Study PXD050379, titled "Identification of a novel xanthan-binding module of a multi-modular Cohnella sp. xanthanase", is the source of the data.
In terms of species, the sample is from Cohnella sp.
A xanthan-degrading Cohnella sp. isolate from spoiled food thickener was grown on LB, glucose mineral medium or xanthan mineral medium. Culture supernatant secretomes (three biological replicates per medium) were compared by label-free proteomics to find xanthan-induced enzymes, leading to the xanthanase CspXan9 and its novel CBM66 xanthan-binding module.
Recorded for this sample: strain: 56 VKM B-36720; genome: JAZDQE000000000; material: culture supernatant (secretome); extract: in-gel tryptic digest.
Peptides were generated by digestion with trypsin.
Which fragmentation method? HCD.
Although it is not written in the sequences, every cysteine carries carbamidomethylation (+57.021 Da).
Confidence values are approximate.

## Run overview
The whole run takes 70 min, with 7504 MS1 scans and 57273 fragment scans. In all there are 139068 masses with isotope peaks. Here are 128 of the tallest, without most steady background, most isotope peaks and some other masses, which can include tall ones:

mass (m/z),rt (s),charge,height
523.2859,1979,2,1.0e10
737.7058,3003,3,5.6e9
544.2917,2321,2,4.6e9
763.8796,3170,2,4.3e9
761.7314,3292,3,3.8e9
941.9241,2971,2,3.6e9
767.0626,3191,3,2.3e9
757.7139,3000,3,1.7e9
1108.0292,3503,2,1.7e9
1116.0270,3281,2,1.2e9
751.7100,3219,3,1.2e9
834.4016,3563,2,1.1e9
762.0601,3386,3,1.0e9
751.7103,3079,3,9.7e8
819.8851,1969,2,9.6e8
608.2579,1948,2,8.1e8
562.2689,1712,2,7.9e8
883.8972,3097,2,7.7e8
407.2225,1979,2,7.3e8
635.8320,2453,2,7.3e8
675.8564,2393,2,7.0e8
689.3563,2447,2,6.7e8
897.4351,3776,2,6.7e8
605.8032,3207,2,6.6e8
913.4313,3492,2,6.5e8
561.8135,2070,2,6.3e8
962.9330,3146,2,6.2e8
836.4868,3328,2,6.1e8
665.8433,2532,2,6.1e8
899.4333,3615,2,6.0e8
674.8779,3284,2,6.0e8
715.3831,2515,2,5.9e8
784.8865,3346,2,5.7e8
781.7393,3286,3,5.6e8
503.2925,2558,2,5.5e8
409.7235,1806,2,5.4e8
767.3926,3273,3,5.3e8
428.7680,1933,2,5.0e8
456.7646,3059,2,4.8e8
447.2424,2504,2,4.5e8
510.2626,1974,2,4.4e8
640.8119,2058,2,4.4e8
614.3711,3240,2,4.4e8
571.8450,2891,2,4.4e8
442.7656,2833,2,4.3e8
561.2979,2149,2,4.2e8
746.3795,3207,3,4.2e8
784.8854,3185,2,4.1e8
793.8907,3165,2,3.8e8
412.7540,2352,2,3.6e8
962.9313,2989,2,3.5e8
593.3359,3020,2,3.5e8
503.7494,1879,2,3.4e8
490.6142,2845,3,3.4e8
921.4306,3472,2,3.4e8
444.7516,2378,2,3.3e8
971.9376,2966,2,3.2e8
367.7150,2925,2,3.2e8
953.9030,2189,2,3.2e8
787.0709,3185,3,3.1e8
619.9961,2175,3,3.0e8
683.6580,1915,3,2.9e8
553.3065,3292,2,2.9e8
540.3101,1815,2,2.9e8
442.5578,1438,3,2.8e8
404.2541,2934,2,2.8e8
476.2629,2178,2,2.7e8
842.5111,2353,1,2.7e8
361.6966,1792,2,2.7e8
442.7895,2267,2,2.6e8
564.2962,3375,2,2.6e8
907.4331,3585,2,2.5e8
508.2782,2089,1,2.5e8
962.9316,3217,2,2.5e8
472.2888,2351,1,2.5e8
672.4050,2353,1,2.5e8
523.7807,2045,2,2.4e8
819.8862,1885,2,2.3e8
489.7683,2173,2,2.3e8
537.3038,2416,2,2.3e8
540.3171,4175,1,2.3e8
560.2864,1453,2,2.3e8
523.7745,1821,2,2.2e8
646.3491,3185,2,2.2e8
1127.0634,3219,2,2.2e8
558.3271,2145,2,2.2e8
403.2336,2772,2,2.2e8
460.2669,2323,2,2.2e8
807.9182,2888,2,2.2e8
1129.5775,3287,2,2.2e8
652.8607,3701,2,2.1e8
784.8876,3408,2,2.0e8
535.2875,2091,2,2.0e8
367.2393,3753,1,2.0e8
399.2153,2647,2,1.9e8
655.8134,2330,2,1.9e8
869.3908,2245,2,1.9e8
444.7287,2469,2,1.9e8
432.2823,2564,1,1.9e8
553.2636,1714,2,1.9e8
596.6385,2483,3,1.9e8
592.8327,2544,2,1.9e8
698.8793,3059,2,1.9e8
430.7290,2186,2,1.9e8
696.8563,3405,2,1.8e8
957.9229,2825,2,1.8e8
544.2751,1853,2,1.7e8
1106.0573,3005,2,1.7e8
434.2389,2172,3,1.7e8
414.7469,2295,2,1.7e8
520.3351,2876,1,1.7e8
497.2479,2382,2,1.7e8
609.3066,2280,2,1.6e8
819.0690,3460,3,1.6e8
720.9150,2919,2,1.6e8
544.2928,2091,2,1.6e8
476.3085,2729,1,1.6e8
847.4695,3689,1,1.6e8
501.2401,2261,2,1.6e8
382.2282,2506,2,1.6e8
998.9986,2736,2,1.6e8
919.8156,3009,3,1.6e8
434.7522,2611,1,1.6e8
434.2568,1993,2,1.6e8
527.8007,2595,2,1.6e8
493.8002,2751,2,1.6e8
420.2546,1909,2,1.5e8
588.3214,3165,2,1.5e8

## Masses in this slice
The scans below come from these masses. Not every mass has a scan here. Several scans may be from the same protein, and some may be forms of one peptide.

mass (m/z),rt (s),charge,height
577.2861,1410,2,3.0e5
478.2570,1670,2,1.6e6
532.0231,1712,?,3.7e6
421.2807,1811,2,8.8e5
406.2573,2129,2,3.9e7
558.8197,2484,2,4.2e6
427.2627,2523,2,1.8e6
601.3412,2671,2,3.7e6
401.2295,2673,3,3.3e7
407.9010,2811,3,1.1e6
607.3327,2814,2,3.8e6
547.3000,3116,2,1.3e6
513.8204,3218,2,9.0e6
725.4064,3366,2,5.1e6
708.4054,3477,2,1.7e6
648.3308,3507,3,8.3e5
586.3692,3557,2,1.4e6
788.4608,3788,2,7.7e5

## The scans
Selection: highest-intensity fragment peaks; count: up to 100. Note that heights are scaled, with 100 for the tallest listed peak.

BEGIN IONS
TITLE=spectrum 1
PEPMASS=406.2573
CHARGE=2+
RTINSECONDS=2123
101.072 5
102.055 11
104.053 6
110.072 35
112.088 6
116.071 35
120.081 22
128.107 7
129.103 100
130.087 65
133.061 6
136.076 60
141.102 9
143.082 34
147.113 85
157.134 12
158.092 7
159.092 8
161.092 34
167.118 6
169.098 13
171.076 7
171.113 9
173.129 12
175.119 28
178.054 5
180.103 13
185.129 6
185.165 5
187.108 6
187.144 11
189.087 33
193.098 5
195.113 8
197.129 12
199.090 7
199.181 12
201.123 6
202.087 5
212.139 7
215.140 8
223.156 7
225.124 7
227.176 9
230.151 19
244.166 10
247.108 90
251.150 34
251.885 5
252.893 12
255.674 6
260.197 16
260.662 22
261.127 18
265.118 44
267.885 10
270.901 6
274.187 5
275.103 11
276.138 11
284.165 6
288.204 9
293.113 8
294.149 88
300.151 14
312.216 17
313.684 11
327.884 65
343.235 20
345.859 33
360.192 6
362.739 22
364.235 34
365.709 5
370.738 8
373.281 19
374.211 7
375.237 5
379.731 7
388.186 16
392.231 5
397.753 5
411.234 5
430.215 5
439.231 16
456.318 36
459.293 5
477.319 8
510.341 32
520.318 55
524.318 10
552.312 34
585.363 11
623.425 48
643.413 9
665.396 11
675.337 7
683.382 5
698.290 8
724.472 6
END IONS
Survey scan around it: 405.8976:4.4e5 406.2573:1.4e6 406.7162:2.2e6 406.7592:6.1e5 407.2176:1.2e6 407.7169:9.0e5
Best candidate: STLHLIK
Reliability: almost certain
Other contenders: nothing close
Fragment ions:
147.113,y1+
260.197,y2+
373.281,y3+
510.341,y4+
255.674,y4++
623.425,y5+
312.216,y5++
724.472,y6+
362.739,y6++
189.087,b2+
439.231,b4+
552.312,b5+
665.396,b6+
129.103,y1-H2O+
130.087,y1-NH3+
171.076,b2-H2O+
284.165,b3-H2O+
161.092,a2+
411.234,a4+
524.318,a5+
364.235,internal LHL
477.319,internal LHLI
110.072,H immonium

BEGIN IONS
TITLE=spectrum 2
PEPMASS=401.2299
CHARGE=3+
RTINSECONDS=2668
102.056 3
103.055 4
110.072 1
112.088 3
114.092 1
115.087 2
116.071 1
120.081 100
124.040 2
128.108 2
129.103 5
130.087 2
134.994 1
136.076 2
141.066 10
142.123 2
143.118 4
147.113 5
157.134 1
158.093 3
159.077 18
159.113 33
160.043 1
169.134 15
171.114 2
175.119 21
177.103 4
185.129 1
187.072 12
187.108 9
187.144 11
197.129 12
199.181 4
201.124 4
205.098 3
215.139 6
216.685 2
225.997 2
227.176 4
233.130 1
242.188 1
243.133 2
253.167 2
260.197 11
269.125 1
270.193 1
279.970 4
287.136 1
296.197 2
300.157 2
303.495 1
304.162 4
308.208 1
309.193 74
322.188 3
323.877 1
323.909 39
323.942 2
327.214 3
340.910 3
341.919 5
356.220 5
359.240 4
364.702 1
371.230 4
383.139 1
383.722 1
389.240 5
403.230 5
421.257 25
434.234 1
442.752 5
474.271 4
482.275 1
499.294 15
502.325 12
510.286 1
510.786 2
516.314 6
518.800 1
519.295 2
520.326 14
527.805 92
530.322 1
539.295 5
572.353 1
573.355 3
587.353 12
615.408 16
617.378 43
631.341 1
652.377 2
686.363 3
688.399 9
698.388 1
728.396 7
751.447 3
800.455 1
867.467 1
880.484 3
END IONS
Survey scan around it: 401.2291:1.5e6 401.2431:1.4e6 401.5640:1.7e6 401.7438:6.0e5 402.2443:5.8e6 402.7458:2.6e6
Best candidate: FGIRPDLVER
Reliability: almost certain
Other contenders: nothing close
Fragment ions:
175.119,y1+
304.162,y2+
403.230,y3+
516.314,y4+
631.341,y5+
728.396,y6+
364.702,y6++
442.752,y7++
499.294,y8++
527.805,y9++
205.098,b2+
686.363,b6+
158.093,y1-NH3+
287.136,y2-NH3+
867.467,y7-NH3+
434.234,y7-NH3++
518.800,y9-H2O++
519.295,y9-NH3++
177.103,a2+
327.214,internal GIR
482.275,internal IRPD
102.056,E immonium
112.088,R-NH3 immonium
120.081,F immonium

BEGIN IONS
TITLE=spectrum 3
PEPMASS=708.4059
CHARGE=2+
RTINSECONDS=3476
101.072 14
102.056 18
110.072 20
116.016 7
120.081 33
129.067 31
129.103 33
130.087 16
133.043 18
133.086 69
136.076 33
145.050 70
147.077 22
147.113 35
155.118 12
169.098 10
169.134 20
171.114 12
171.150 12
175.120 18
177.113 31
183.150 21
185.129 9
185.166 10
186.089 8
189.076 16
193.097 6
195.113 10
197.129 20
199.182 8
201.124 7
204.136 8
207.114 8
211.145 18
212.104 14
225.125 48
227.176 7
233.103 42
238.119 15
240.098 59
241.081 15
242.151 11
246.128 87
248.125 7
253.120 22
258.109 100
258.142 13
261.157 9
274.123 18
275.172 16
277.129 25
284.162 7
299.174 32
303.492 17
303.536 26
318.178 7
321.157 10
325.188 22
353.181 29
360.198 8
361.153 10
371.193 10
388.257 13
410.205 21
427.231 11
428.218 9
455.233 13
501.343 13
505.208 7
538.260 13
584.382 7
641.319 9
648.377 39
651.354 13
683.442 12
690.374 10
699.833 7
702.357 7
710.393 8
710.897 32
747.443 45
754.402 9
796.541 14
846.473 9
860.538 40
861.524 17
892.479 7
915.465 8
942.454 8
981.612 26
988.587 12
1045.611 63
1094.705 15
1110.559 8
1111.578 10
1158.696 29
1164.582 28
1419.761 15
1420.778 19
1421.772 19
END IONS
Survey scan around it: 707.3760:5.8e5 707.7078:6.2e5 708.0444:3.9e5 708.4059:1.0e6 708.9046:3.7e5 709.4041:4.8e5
Best candidate: EQIGQLVM(ox)LLQK
Reliability: almost certain
Other contenders: nothing close
Fragment ions:
147.113,y1+
275.172,y2+
388.257,y3+
501.343,y4+
648.377,y5+
747.443,y6+
860.538,y7+
988.587,y8+
1045.611,y9+
1158.696,y10+
258.109,b2+
371.193,b3+
428.218,b4+
915.465,b8+
129.103,y1-H2O+
130.087,y1-NH3+
584.382,y5-CH4SO+
981.612,y9-CH4SO+
240.098,b2-H2O+
241.081,b2-NH3+
353.181,b3-H2O+
410.205,b4-H2O+
538.260,b5-H2O+
651.354,b6-H2O+
102.056,a1+
299.174,internal QIG
360.198,internal LVM(ox)
427.231,internal QIGQ
101.072,Q immonium

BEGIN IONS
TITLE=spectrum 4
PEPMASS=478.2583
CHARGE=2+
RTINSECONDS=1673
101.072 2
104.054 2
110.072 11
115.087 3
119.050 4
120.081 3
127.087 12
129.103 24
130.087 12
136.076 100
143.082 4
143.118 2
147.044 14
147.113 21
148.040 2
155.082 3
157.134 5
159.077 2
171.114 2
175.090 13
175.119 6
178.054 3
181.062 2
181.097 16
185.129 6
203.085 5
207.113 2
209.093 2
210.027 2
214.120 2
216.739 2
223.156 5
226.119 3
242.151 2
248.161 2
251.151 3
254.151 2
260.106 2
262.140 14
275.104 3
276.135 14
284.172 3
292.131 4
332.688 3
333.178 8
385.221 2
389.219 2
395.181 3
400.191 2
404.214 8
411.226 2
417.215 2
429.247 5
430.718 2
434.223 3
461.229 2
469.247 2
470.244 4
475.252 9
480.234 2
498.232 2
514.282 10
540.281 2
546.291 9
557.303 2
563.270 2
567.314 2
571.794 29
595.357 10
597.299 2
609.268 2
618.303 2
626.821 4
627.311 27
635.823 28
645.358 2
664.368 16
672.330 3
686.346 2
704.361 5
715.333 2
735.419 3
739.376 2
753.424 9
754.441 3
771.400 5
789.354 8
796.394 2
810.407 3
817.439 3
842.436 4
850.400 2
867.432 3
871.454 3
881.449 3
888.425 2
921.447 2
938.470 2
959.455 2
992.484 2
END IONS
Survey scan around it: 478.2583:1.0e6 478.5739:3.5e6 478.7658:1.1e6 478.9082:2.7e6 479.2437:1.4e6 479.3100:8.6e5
Best candidate: AMGTPLTHK
Reliability: almost certain
Other contenders: nothing close
Fragment ions:
147.113,y1+
284.172,y2+
385.221,y3+
595.357,y5+
753.424,y7+
203.085,b2+
260.106,b3+
129.103,y1-H2O+
130.087,y1-NH3+
735.419,y7-H2O+
867.432,y8-NH3+
434.223,y8-NH3++
175.090,a2+
469.247,p-H2O++
104.054,M immonium
110.072,H immonium

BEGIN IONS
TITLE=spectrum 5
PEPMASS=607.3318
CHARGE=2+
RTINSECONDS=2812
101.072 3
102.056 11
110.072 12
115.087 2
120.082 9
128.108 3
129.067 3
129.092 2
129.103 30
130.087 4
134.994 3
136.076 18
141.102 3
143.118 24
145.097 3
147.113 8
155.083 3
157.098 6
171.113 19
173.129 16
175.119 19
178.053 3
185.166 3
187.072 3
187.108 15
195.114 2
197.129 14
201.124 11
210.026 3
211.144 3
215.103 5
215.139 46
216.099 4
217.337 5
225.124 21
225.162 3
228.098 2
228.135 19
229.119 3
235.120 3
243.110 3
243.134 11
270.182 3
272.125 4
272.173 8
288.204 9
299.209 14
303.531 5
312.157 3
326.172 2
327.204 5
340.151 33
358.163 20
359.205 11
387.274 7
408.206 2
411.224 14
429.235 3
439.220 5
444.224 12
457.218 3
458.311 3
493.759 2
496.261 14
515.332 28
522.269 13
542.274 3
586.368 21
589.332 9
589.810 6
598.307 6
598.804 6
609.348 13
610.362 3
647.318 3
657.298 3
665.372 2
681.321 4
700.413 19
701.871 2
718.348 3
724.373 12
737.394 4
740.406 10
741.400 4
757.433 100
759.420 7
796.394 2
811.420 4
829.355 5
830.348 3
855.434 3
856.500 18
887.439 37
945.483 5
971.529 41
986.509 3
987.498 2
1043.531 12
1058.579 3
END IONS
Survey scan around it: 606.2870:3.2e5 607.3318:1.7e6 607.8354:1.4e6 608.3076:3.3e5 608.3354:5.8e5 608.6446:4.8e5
Best candidate: ELDVGNAGAVLR
Reliability: almost certain
Other contenders: nothing close
Fragment ions:
175.119,y1+
288.204,y2+
387.274,y3+
458.311,y4+
515.332,y5+
586.368,y6+
700.413,y7+
757.433,y8+
856.500,y9+
971.529,y10+
243.134,b2+
358.163,b3+
740.406,y8-NH3+
225.124,b2-H2O+
340.151,b3-H2O+
439.220,b4-H2O+
681.321,b7-H2O+
102.056,a1+
215.139,a2+
101.072,internal AG-CO
129.067,internal AG
129.103,internal VG-CO
143.118,internal AV-CO
157.098,internal VG
171.113,internal AV
187.108,internal DV-CO
201.124,internal LD-CO
215.103,internal DV
228.135,internal GAV
229.119,internal LD
243.110,internal GNA
272.125,internal DVG

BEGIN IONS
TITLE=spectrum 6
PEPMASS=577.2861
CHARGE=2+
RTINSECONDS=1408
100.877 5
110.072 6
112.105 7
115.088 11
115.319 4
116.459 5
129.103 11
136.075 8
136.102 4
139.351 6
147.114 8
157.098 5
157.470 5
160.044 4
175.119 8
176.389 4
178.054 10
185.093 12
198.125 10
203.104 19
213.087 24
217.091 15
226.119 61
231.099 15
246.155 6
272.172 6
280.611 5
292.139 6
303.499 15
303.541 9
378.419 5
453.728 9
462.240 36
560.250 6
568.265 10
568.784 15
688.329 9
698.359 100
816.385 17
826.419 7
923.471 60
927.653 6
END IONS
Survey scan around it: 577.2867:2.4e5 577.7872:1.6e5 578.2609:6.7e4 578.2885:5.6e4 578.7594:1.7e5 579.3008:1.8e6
Best candidate: no confident match

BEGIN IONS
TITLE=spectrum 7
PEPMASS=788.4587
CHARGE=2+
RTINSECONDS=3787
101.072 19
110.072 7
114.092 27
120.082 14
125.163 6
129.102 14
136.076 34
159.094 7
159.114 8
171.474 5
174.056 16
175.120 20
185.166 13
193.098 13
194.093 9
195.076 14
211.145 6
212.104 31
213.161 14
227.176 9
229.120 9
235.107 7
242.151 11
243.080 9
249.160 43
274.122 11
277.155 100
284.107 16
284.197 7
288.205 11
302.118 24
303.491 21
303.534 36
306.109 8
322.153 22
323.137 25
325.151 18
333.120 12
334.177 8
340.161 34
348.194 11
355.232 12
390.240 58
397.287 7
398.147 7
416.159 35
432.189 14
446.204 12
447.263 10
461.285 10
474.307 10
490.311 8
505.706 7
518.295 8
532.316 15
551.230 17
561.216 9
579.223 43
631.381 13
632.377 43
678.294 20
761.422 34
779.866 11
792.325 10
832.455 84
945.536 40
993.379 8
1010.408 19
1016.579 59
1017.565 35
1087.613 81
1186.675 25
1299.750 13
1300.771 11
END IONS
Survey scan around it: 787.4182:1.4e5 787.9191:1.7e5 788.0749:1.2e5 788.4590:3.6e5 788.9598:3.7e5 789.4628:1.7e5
Best candidate: YLLVAALAEGTSVIR
Reliability: almost certain
Other contenders: nothing close
Fragment ions:
175.120,y1+
288.205,y2+
474.307,y4+
632.377,y6+
761.422,y7+
832.455,y8+
945.536,y9+
1016.579,y10+
1087.613,y11+
1186.675,y12+
1299.750,y13+
277.155,b2+
390.240,b3+
631.381,b6+
249.160,a2+
185.166,internal LV-CO
213.161,internal LV
227.176,internal LL
242.151,internal VAA
284.197,internal LVA
136.076,Y immonium

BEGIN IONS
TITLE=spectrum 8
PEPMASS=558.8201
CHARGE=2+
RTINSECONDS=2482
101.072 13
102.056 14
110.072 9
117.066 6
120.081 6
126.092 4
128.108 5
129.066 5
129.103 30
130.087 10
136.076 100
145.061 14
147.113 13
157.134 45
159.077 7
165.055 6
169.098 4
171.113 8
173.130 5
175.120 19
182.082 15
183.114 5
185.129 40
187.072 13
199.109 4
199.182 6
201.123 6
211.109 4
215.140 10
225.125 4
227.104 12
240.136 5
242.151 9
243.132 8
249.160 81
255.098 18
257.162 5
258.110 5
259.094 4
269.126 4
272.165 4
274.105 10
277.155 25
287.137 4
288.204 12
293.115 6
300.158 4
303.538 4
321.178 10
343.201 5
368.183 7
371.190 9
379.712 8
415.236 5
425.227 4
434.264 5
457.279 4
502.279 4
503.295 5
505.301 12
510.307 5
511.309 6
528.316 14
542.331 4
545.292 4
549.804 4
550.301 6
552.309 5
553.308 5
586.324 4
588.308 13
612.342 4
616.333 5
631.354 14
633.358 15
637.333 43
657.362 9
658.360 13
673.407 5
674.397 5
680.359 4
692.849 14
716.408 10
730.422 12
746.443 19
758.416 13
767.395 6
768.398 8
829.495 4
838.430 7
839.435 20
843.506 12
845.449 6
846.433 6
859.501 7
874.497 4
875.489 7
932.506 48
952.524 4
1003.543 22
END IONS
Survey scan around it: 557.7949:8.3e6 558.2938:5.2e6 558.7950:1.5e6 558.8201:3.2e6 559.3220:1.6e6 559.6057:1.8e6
Best candidate: LAGEIQALSSK
Reliability: almost certain
Other contenders: nothing close
Fragment ions:
147.113,y1+
321.178,y3+
434.264,y4+
505.301,y5+
633.358,y6+
746.443,y7+
875.489,y8+
932.506,y9+
1003.543,y10+
502.279,y10++
185.129,b2+
242.151,b3+
371.190,b4+
612.342,b6+
129.103,y1-H2O+
130.087,y1-NH3+
616.333,y6-NH3+
952.524,b10-H2O+
157.134,a2+
343.201,a4+
549.804,p-H2O++
550.301,p-NH3++
258.110,internal AGE
300.158,internal GEI
101.072,Q immonium
102.056,E immonium

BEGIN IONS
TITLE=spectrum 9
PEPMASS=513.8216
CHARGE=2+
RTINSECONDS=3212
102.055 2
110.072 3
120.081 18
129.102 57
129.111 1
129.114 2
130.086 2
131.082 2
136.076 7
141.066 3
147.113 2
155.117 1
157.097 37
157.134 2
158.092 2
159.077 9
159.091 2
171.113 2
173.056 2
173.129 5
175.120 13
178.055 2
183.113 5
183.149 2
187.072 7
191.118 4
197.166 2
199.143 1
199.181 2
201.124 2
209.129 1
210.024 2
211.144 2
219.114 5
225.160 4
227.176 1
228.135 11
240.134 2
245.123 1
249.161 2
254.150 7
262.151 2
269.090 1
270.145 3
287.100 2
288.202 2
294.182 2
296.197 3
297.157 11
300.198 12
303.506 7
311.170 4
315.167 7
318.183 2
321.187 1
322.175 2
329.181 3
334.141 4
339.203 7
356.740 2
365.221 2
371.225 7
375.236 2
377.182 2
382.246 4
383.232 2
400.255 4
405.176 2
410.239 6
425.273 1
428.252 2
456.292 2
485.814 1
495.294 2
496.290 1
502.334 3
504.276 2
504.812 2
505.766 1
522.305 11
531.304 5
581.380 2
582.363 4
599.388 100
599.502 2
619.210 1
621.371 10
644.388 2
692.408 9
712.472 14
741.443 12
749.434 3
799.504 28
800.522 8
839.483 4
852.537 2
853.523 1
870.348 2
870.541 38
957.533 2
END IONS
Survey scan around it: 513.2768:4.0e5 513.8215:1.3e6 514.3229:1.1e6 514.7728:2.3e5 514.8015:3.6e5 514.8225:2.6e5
Best candidate: EGKLPITIR
Reliability: more likely than not
Other contenders: nothing close
Fragment ions:
175.120,y1+
288.202,y2+
502.334,y4+
599.388,y5+
300.198,y5++
712.472,y6+
356.740,y6++
187.072,b2+
315.167,b3+
428.252,b4+
158.092,y1-NH3+
581.380,y5-H2O+
582.363,y5-NH3+
297.157,b3-H2O+
410.239,b4-H2O+
254.150,b5-H2O++
102.055,a1+
159.077,a2+
400.255,a4+
504.812,p-H2O++
129.114,R immonium

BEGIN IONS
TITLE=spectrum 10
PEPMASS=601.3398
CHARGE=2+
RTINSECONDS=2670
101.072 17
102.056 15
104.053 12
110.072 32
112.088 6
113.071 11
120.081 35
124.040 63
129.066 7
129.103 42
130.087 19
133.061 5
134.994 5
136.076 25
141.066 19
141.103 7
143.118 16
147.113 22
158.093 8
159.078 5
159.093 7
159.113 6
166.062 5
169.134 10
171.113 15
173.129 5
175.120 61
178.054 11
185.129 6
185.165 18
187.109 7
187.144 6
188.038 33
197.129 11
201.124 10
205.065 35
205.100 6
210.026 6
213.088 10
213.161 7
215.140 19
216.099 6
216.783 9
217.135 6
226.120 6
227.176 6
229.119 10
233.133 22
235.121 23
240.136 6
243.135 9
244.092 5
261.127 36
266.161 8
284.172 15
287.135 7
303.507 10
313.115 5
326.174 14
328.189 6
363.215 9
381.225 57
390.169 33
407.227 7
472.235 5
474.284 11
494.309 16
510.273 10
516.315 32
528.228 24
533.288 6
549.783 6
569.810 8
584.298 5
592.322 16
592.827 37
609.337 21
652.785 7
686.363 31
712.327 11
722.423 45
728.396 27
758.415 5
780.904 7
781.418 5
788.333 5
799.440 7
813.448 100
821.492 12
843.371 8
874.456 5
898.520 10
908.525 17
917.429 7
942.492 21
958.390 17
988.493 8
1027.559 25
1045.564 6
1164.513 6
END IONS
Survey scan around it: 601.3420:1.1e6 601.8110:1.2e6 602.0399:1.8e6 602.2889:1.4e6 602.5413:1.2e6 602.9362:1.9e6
Same neutral mass as scan 2, at another charge and at about the same time. The peaks in common include scan 2's b2+, b6+, y1+, y4+ and y6+.
Best candidate: FGIRPDLVER
Reliability: almost certain
Other contenders: nothing close
Fragment ions:
175.120,y1+
516.315,y4+
728.396,y6+
205.100,b2+
474.284,b4+
686.363,b6+
799.440,b7+
898.520,b8+
1027.559,b9+
158.093,y1-NH3+
287.135,y2-NH3+
592.827,p-NH3++
102.056,E immonium
112.088,R-NH3 immonium
120.081,F immonium
Probably mixed in: GMM(ox)TTIHSYTNDQSVLDLPHK, 4+, precursor 601.79. Ions: y1+ 147.113, y2+ 284.172, y3+ 381.225, y4+ 494.309, y5+ 609.337, y6+ 722.423, y7+ 821.492, y8+ 908.525

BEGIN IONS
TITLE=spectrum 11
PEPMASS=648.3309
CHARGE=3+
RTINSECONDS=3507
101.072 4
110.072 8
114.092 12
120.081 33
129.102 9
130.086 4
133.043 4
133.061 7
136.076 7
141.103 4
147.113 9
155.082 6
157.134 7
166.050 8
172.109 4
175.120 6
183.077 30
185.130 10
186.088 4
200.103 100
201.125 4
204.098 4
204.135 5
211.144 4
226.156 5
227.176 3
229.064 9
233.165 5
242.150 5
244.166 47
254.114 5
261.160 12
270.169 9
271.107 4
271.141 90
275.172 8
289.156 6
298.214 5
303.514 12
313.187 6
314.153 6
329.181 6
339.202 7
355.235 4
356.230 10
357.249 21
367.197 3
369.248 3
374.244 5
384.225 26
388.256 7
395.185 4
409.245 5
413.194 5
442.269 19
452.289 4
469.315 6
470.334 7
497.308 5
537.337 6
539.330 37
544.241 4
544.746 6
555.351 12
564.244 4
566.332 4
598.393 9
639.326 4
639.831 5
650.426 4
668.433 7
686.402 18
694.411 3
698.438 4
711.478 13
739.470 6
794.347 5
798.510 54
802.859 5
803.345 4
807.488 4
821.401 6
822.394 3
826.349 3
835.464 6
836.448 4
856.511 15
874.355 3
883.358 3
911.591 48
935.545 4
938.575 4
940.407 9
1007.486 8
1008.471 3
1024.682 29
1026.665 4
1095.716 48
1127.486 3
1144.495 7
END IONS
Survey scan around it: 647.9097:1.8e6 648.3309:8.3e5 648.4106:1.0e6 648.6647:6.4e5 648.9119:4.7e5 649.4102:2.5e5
Best candidate: HFQPMNANFGLFPPLGR
Reliability: almost certain
Other contenders: nothing close
Fragment ions:
175.120,y1+
442.269,y4+
539.330,y5+
270.169,y5++
686.402,y6+
856.511,y8+
413.194,b3+
940.407,b8+
544.241,b9++
1144.495,b10+
821.401,y15-NH3++
395.185,b3-H2O+
1127.486,b10-NH3+
564.244,b10-NH3++
101.072,Q immonium
110.072,H immonium
120.081,F immonium
Probably mixed in: AQALLSIQIIPK, 2+, precursor 647.91. Ions: y1+ 147.113, b2+ 200.103, y2+ 244.166, b3+ 271.141, y3+ 357.249, b4+ 384.225, y4+ 470.334, b5+ 497.308, y5+ 598.393, y6+ 711.478, y7+ 798.510, y8+ 911.591, y9+ 1024.682, y10+ 1095.716

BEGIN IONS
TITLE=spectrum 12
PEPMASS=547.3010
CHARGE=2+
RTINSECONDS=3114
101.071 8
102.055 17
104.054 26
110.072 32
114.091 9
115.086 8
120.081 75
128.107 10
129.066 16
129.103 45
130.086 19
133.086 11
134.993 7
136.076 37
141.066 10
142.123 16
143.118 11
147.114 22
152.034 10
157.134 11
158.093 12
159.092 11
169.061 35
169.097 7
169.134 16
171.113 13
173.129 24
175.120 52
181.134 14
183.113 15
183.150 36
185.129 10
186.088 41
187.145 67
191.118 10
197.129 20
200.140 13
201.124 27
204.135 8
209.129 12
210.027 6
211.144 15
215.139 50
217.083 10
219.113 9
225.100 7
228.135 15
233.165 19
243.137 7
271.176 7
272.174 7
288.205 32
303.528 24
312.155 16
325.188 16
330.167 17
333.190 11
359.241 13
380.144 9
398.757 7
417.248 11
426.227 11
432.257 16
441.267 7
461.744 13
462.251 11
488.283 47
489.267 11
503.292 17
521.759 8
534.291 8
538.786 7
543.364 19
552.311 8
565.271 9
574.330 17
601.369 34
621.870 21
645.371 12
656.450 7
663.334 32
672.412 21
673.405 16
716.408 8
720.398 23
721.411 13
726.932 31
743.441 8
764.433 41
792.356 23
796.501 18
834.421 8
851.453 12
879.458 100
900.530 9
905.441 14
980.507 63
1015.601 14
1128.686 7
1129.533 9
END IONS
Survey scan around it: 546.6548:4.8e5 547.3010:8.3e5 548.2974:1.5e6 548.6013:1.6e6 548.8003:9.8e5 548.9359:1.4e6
Best candidate: ITDYLAELR
Reliability: almost certain
Other contenders: nothing close
Fragment ions:
175.120,y1+
288.205,y2+
417.248,y3+
488.283,y4+
601.369,y5+
764.433,y6+
879.458,y7+
980.507,y8+
215.139,b2+
330.167,b3+
158.093,y1-NH3+
271.176,y2-NH3+
197.129,b2-H2O+
312.155,b3-H2O+
187.145,a2+
538.786,p-NH3++
380.144,internal TDY
102.055,E immonium
136.076,Y immonium

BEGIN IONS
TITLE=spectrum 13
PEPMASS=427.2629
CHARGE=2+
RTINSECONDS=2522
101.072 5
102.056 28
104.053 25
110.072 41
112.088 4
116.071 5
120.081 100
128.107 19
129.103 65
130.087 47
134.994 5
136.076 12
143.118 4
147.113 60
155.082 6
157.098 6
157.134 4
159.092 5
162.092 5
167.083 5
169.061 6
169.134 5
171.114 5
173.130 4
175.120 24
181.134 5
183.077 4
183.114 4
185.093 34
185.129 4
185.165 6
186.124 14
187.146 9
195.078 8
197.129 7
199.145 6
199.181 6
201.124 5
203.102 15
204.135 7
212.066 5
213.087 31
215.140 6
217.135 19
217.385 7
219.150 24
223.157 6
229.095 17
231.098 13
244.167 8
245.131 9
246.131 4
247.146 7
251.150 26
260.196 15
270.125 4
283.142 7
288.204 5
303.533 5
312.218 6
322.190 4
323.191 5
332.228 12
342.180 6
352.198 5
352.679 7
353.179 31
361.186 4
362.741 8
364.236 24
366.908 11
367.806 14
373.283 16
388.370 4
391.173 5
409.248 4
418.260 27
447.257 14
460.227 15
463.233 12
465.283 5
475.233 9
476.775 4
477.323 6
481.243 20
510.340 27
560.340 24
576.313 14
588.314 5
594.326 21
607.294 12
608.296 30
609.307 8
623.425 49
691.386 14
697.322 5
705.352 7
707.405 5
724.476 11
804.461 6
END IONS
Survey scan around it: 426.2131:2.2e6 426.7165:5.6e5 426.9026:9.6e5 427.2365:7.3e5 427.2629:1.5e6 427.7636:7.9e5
Compared with scan 1, this peptide measures about 42.01 Da heavier. Shared peaks include that scan's y1+, y2+, y3+, y4+, y5+, y5++, y6+ and y6++. Shifted by that mass: scan 1's b2+ to 231.098, b4+ to 481.243, b5+ to 594.326, b6+ to 707.405.
Best candidate: (ac)-STLHLIK
Reliability: highly likely
Other contenders: nothing close
Fragment ions:
147.113,y1+
260.196,y2+
373.283,y3+
510.340,y4+
623.425,y5+
312.218,y5++
724.476,y6+
362.741,y6++
231.098,b2+
481.243,b4+
594.326,b5+
707.405,b6+
129.103,y1-H2O+
130.087,y1-NH3+
213.087,b2-H2O+
463.233,b4-H2O+
576.313,b5-H2O+
102.056,a1+
203.102,a2+
418.260,p-H2O++
352.198,internal TLH
364.236,internal LHL
465.283,internal TLHL
477.323,internal LHLI
110.072,H immonium

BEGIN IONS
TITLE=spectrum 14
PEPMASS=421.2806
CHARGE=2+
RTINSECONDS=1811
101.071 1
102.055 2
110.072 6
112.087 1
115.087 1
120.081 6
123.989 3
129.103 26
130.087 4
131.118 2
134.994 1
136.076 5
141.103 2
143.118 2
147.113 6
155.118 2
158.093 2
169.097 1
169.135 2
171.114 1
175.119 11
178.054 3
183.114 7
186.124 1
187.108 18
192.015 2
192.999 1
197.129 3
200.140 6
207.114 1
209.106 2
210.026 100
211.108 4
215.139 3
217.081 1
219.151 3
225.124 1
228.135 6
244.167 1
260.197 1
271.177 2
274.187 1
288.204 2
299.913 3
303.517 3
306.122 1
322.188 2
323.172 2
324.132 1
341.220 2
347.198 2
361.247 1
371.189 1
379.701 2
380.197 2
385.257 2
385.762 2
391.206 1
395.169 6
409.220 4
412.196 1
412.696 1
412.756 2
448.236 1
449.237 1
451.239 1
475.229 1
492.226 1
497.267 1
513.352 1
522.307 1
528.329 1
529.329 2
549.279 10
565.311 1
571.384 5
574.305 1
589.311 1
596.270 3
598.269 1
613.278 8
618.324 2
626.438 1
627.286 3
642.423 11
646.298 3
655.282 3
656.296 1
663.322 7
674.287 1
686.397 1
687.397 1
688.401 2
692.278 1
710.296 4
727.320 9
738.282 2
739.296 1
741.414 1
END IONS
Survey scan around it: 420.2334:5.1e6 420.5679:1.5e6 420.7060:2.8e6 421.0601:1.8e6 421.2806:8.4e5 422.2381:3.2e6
Best candidate: AKAPLTIK
Reliability: highly likely
Other contenders: nothing close
Fragment ions:
147.113,y1+
260.197,y2+
361.247,y3+
571.384,y5+
642.423,y6+
385.762,y7++
200.140,b2+
271.177,b3+
129.103,y1-H2O+
130.087,y1-NH3+
183.114,b2-NH3+

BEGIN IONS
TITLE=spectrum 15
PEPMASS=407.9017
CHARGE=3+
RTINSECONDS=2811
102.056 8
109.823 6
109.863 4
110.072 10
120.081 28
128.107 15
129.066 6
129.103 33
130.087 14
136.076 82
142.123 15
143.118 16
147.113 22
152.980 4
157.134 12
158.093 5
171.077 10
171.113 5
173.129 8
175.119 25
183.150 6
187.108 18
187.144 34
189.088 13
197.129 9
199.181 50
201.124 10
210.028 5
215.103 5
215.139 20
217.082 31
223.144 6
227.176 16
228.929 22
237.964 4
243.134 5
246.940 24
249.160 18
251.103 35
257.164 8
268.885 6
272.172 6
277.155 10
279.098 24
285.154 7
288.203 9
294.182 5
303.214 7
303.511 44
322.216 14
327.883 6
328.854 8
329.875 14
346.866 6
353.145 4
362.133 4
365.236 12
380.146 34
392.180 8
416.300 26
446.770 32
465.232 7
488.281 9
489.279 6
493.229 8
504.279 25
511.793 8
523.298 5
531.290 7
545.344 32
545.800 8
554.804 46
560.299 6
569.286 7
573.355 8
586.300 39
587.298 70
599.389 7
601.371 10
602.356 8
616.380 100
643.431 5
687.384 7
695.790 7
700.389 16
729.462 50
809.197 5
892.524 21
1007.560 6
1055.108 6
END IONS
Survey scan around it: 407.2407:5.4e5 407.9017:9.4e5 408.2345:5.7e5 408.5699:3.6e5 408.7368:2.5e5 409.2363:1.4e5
Relative to scan 12, the neutral mass is about 128.10 Da heavier. Recurring here: scan 12's b2+. Shifted by that mass: scan 12's y1+ to 303.214 (y2+ here), y2+ to 416.300 (y3+ here), y3+ to 545.344 (y4+ here), y4+ to 616.380 (y5+ here), y5+ to 729.462 (y6+ here).
Best candidate: ITDYLAELRK
Reliability: almost certain
Other contenders: nothing close
Fragment ions:
147.113,y1+
303.214,y2+
416.300,y3+
545.344,y4+
616.380,y5+
729.462,y6+
365.236,y6++
892.524,y7+
446.770,y7++
1007.560,y8+
504.279,y8++
554.804,y9++
215.139,b2+
493.229,b4+
129.103,y1-H2O+
130.087,y1-NH3+
545.800,y9-H2O++
197.129,b2-H2O+
187.144,a2+
465.232,a4+
362.133,internal TDY-H2O
380.146,internal TDY
392.180,internal DYL
102.056,E immonium
136.076,Y immonium

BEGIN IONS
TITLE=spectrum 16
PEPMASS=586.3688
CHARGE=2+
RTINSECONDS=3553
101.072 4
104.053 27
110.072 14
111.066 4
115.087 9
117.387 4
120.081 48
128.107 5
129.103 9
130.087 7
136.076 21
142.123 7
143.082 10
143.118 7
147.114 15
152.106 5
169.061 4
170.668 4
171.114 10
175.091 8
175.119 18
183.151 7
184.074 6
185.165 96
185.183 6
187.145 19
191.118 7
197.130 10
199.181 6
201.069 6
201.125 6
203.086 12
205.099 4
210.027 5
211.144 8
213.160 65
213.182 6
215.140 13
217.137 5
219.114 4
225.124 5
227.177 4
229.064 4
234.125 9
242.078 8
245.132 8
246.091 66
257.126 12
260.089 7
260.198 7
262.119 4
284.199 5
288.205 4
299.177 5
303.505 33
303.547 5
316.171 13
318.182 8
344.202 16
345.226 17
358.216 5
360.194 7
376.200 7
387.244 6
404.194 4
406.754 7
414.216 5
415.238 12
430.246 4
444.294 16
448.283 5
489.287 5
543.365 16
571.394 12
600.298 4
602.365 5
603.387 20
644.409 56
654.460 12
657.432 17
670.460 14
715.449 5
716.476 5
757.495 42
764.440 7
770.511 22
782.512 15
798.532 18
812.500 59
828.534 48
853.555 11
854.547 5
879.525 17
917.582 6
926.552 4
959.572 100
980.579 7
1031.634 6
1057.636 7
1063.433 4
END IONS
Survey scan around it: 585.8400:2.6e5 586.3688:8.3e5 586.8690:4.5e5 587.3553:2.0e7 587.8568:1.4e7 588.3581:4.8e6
Best candidate: VIMALTVVGLR
Reliability: almost certain
Other contenders: nothing close
Fragment ions:
175.119,y1+
288.205,y2+
345.226,y3+
444.294,y4+
543.365,y5+
644.409,y6+
757.495,y7+
828.534,y8+
959.572,y9+
213.160,b2+
344.202,b3+
415.238,b4+
185.165,a2+
387.244,a4+
316.171,internal IMA
104.053,M immonium

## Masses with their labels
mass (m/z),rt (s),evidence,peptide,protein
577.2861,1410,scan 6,unknown,-
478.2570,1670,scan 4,AMGTPLTHK,aroA
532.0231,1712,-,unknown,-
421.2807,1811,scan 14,AKAPLTIK,aroA
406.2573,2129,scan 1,STLHLIK,Stage VI sporulation protein F (A0ABT6THT3)
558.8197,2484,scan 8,LAGEIQALSSK,aroA
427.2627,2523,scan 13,(ac)-STLHLIK,Stage VI sporulation protein F (A0ABT6THT3)
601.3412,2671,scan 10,FGIRPDLVER,Stage VI sporulation protein F (A0ABT6THT3)
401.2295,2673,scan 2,FGIRPDLVER,Stage VI sporulation protein F (A0ABT6THT3)
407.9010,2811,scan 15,ITDYLAELRK,aroA
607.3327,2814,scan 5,ELDVGNAGAVLR,aroA
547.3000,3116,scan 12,ITDYLAELR,aroA
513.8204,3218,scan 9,EGKLPITIR (uncertain),"aroA, if the peptide is right"
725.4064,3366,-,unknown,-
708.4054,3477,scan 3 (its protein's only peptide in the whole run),EQIGQLVM(ox)LLQK,Phosphatidylglycerophosphatase A (A0A3D9KPA5) (rests on one peptide)
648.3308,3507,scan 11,HFQPMNANFGLFPPLGR,trmFO
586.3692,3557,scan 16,VIMALTVVGLR,aroA
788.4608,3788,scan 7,YLLVAALAEGTSVIR,aroA

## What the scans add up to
- Scans 1, 2, 10 and 13: 2 peptides of Stage VI sporulation protein F (KB449_15585, A0ABT6THT3, Cohnella hashimotonis). These scans cover residues 6-15 and 83-89 of its 95 residues.
- Scans 4, 5, 7, 8, 12, 14, 15 and 16: 8 peptides of 3-phosphoshikimate 1-carboxyvinyltransferase (aroA, A0ABT6TJL7, Cohnella hashimotonis). These scans cover residues 11-21, 27-41, 84-95, 278-286, 342-351 and 386-404 of its 431 residues. Scan 9 may belong here too.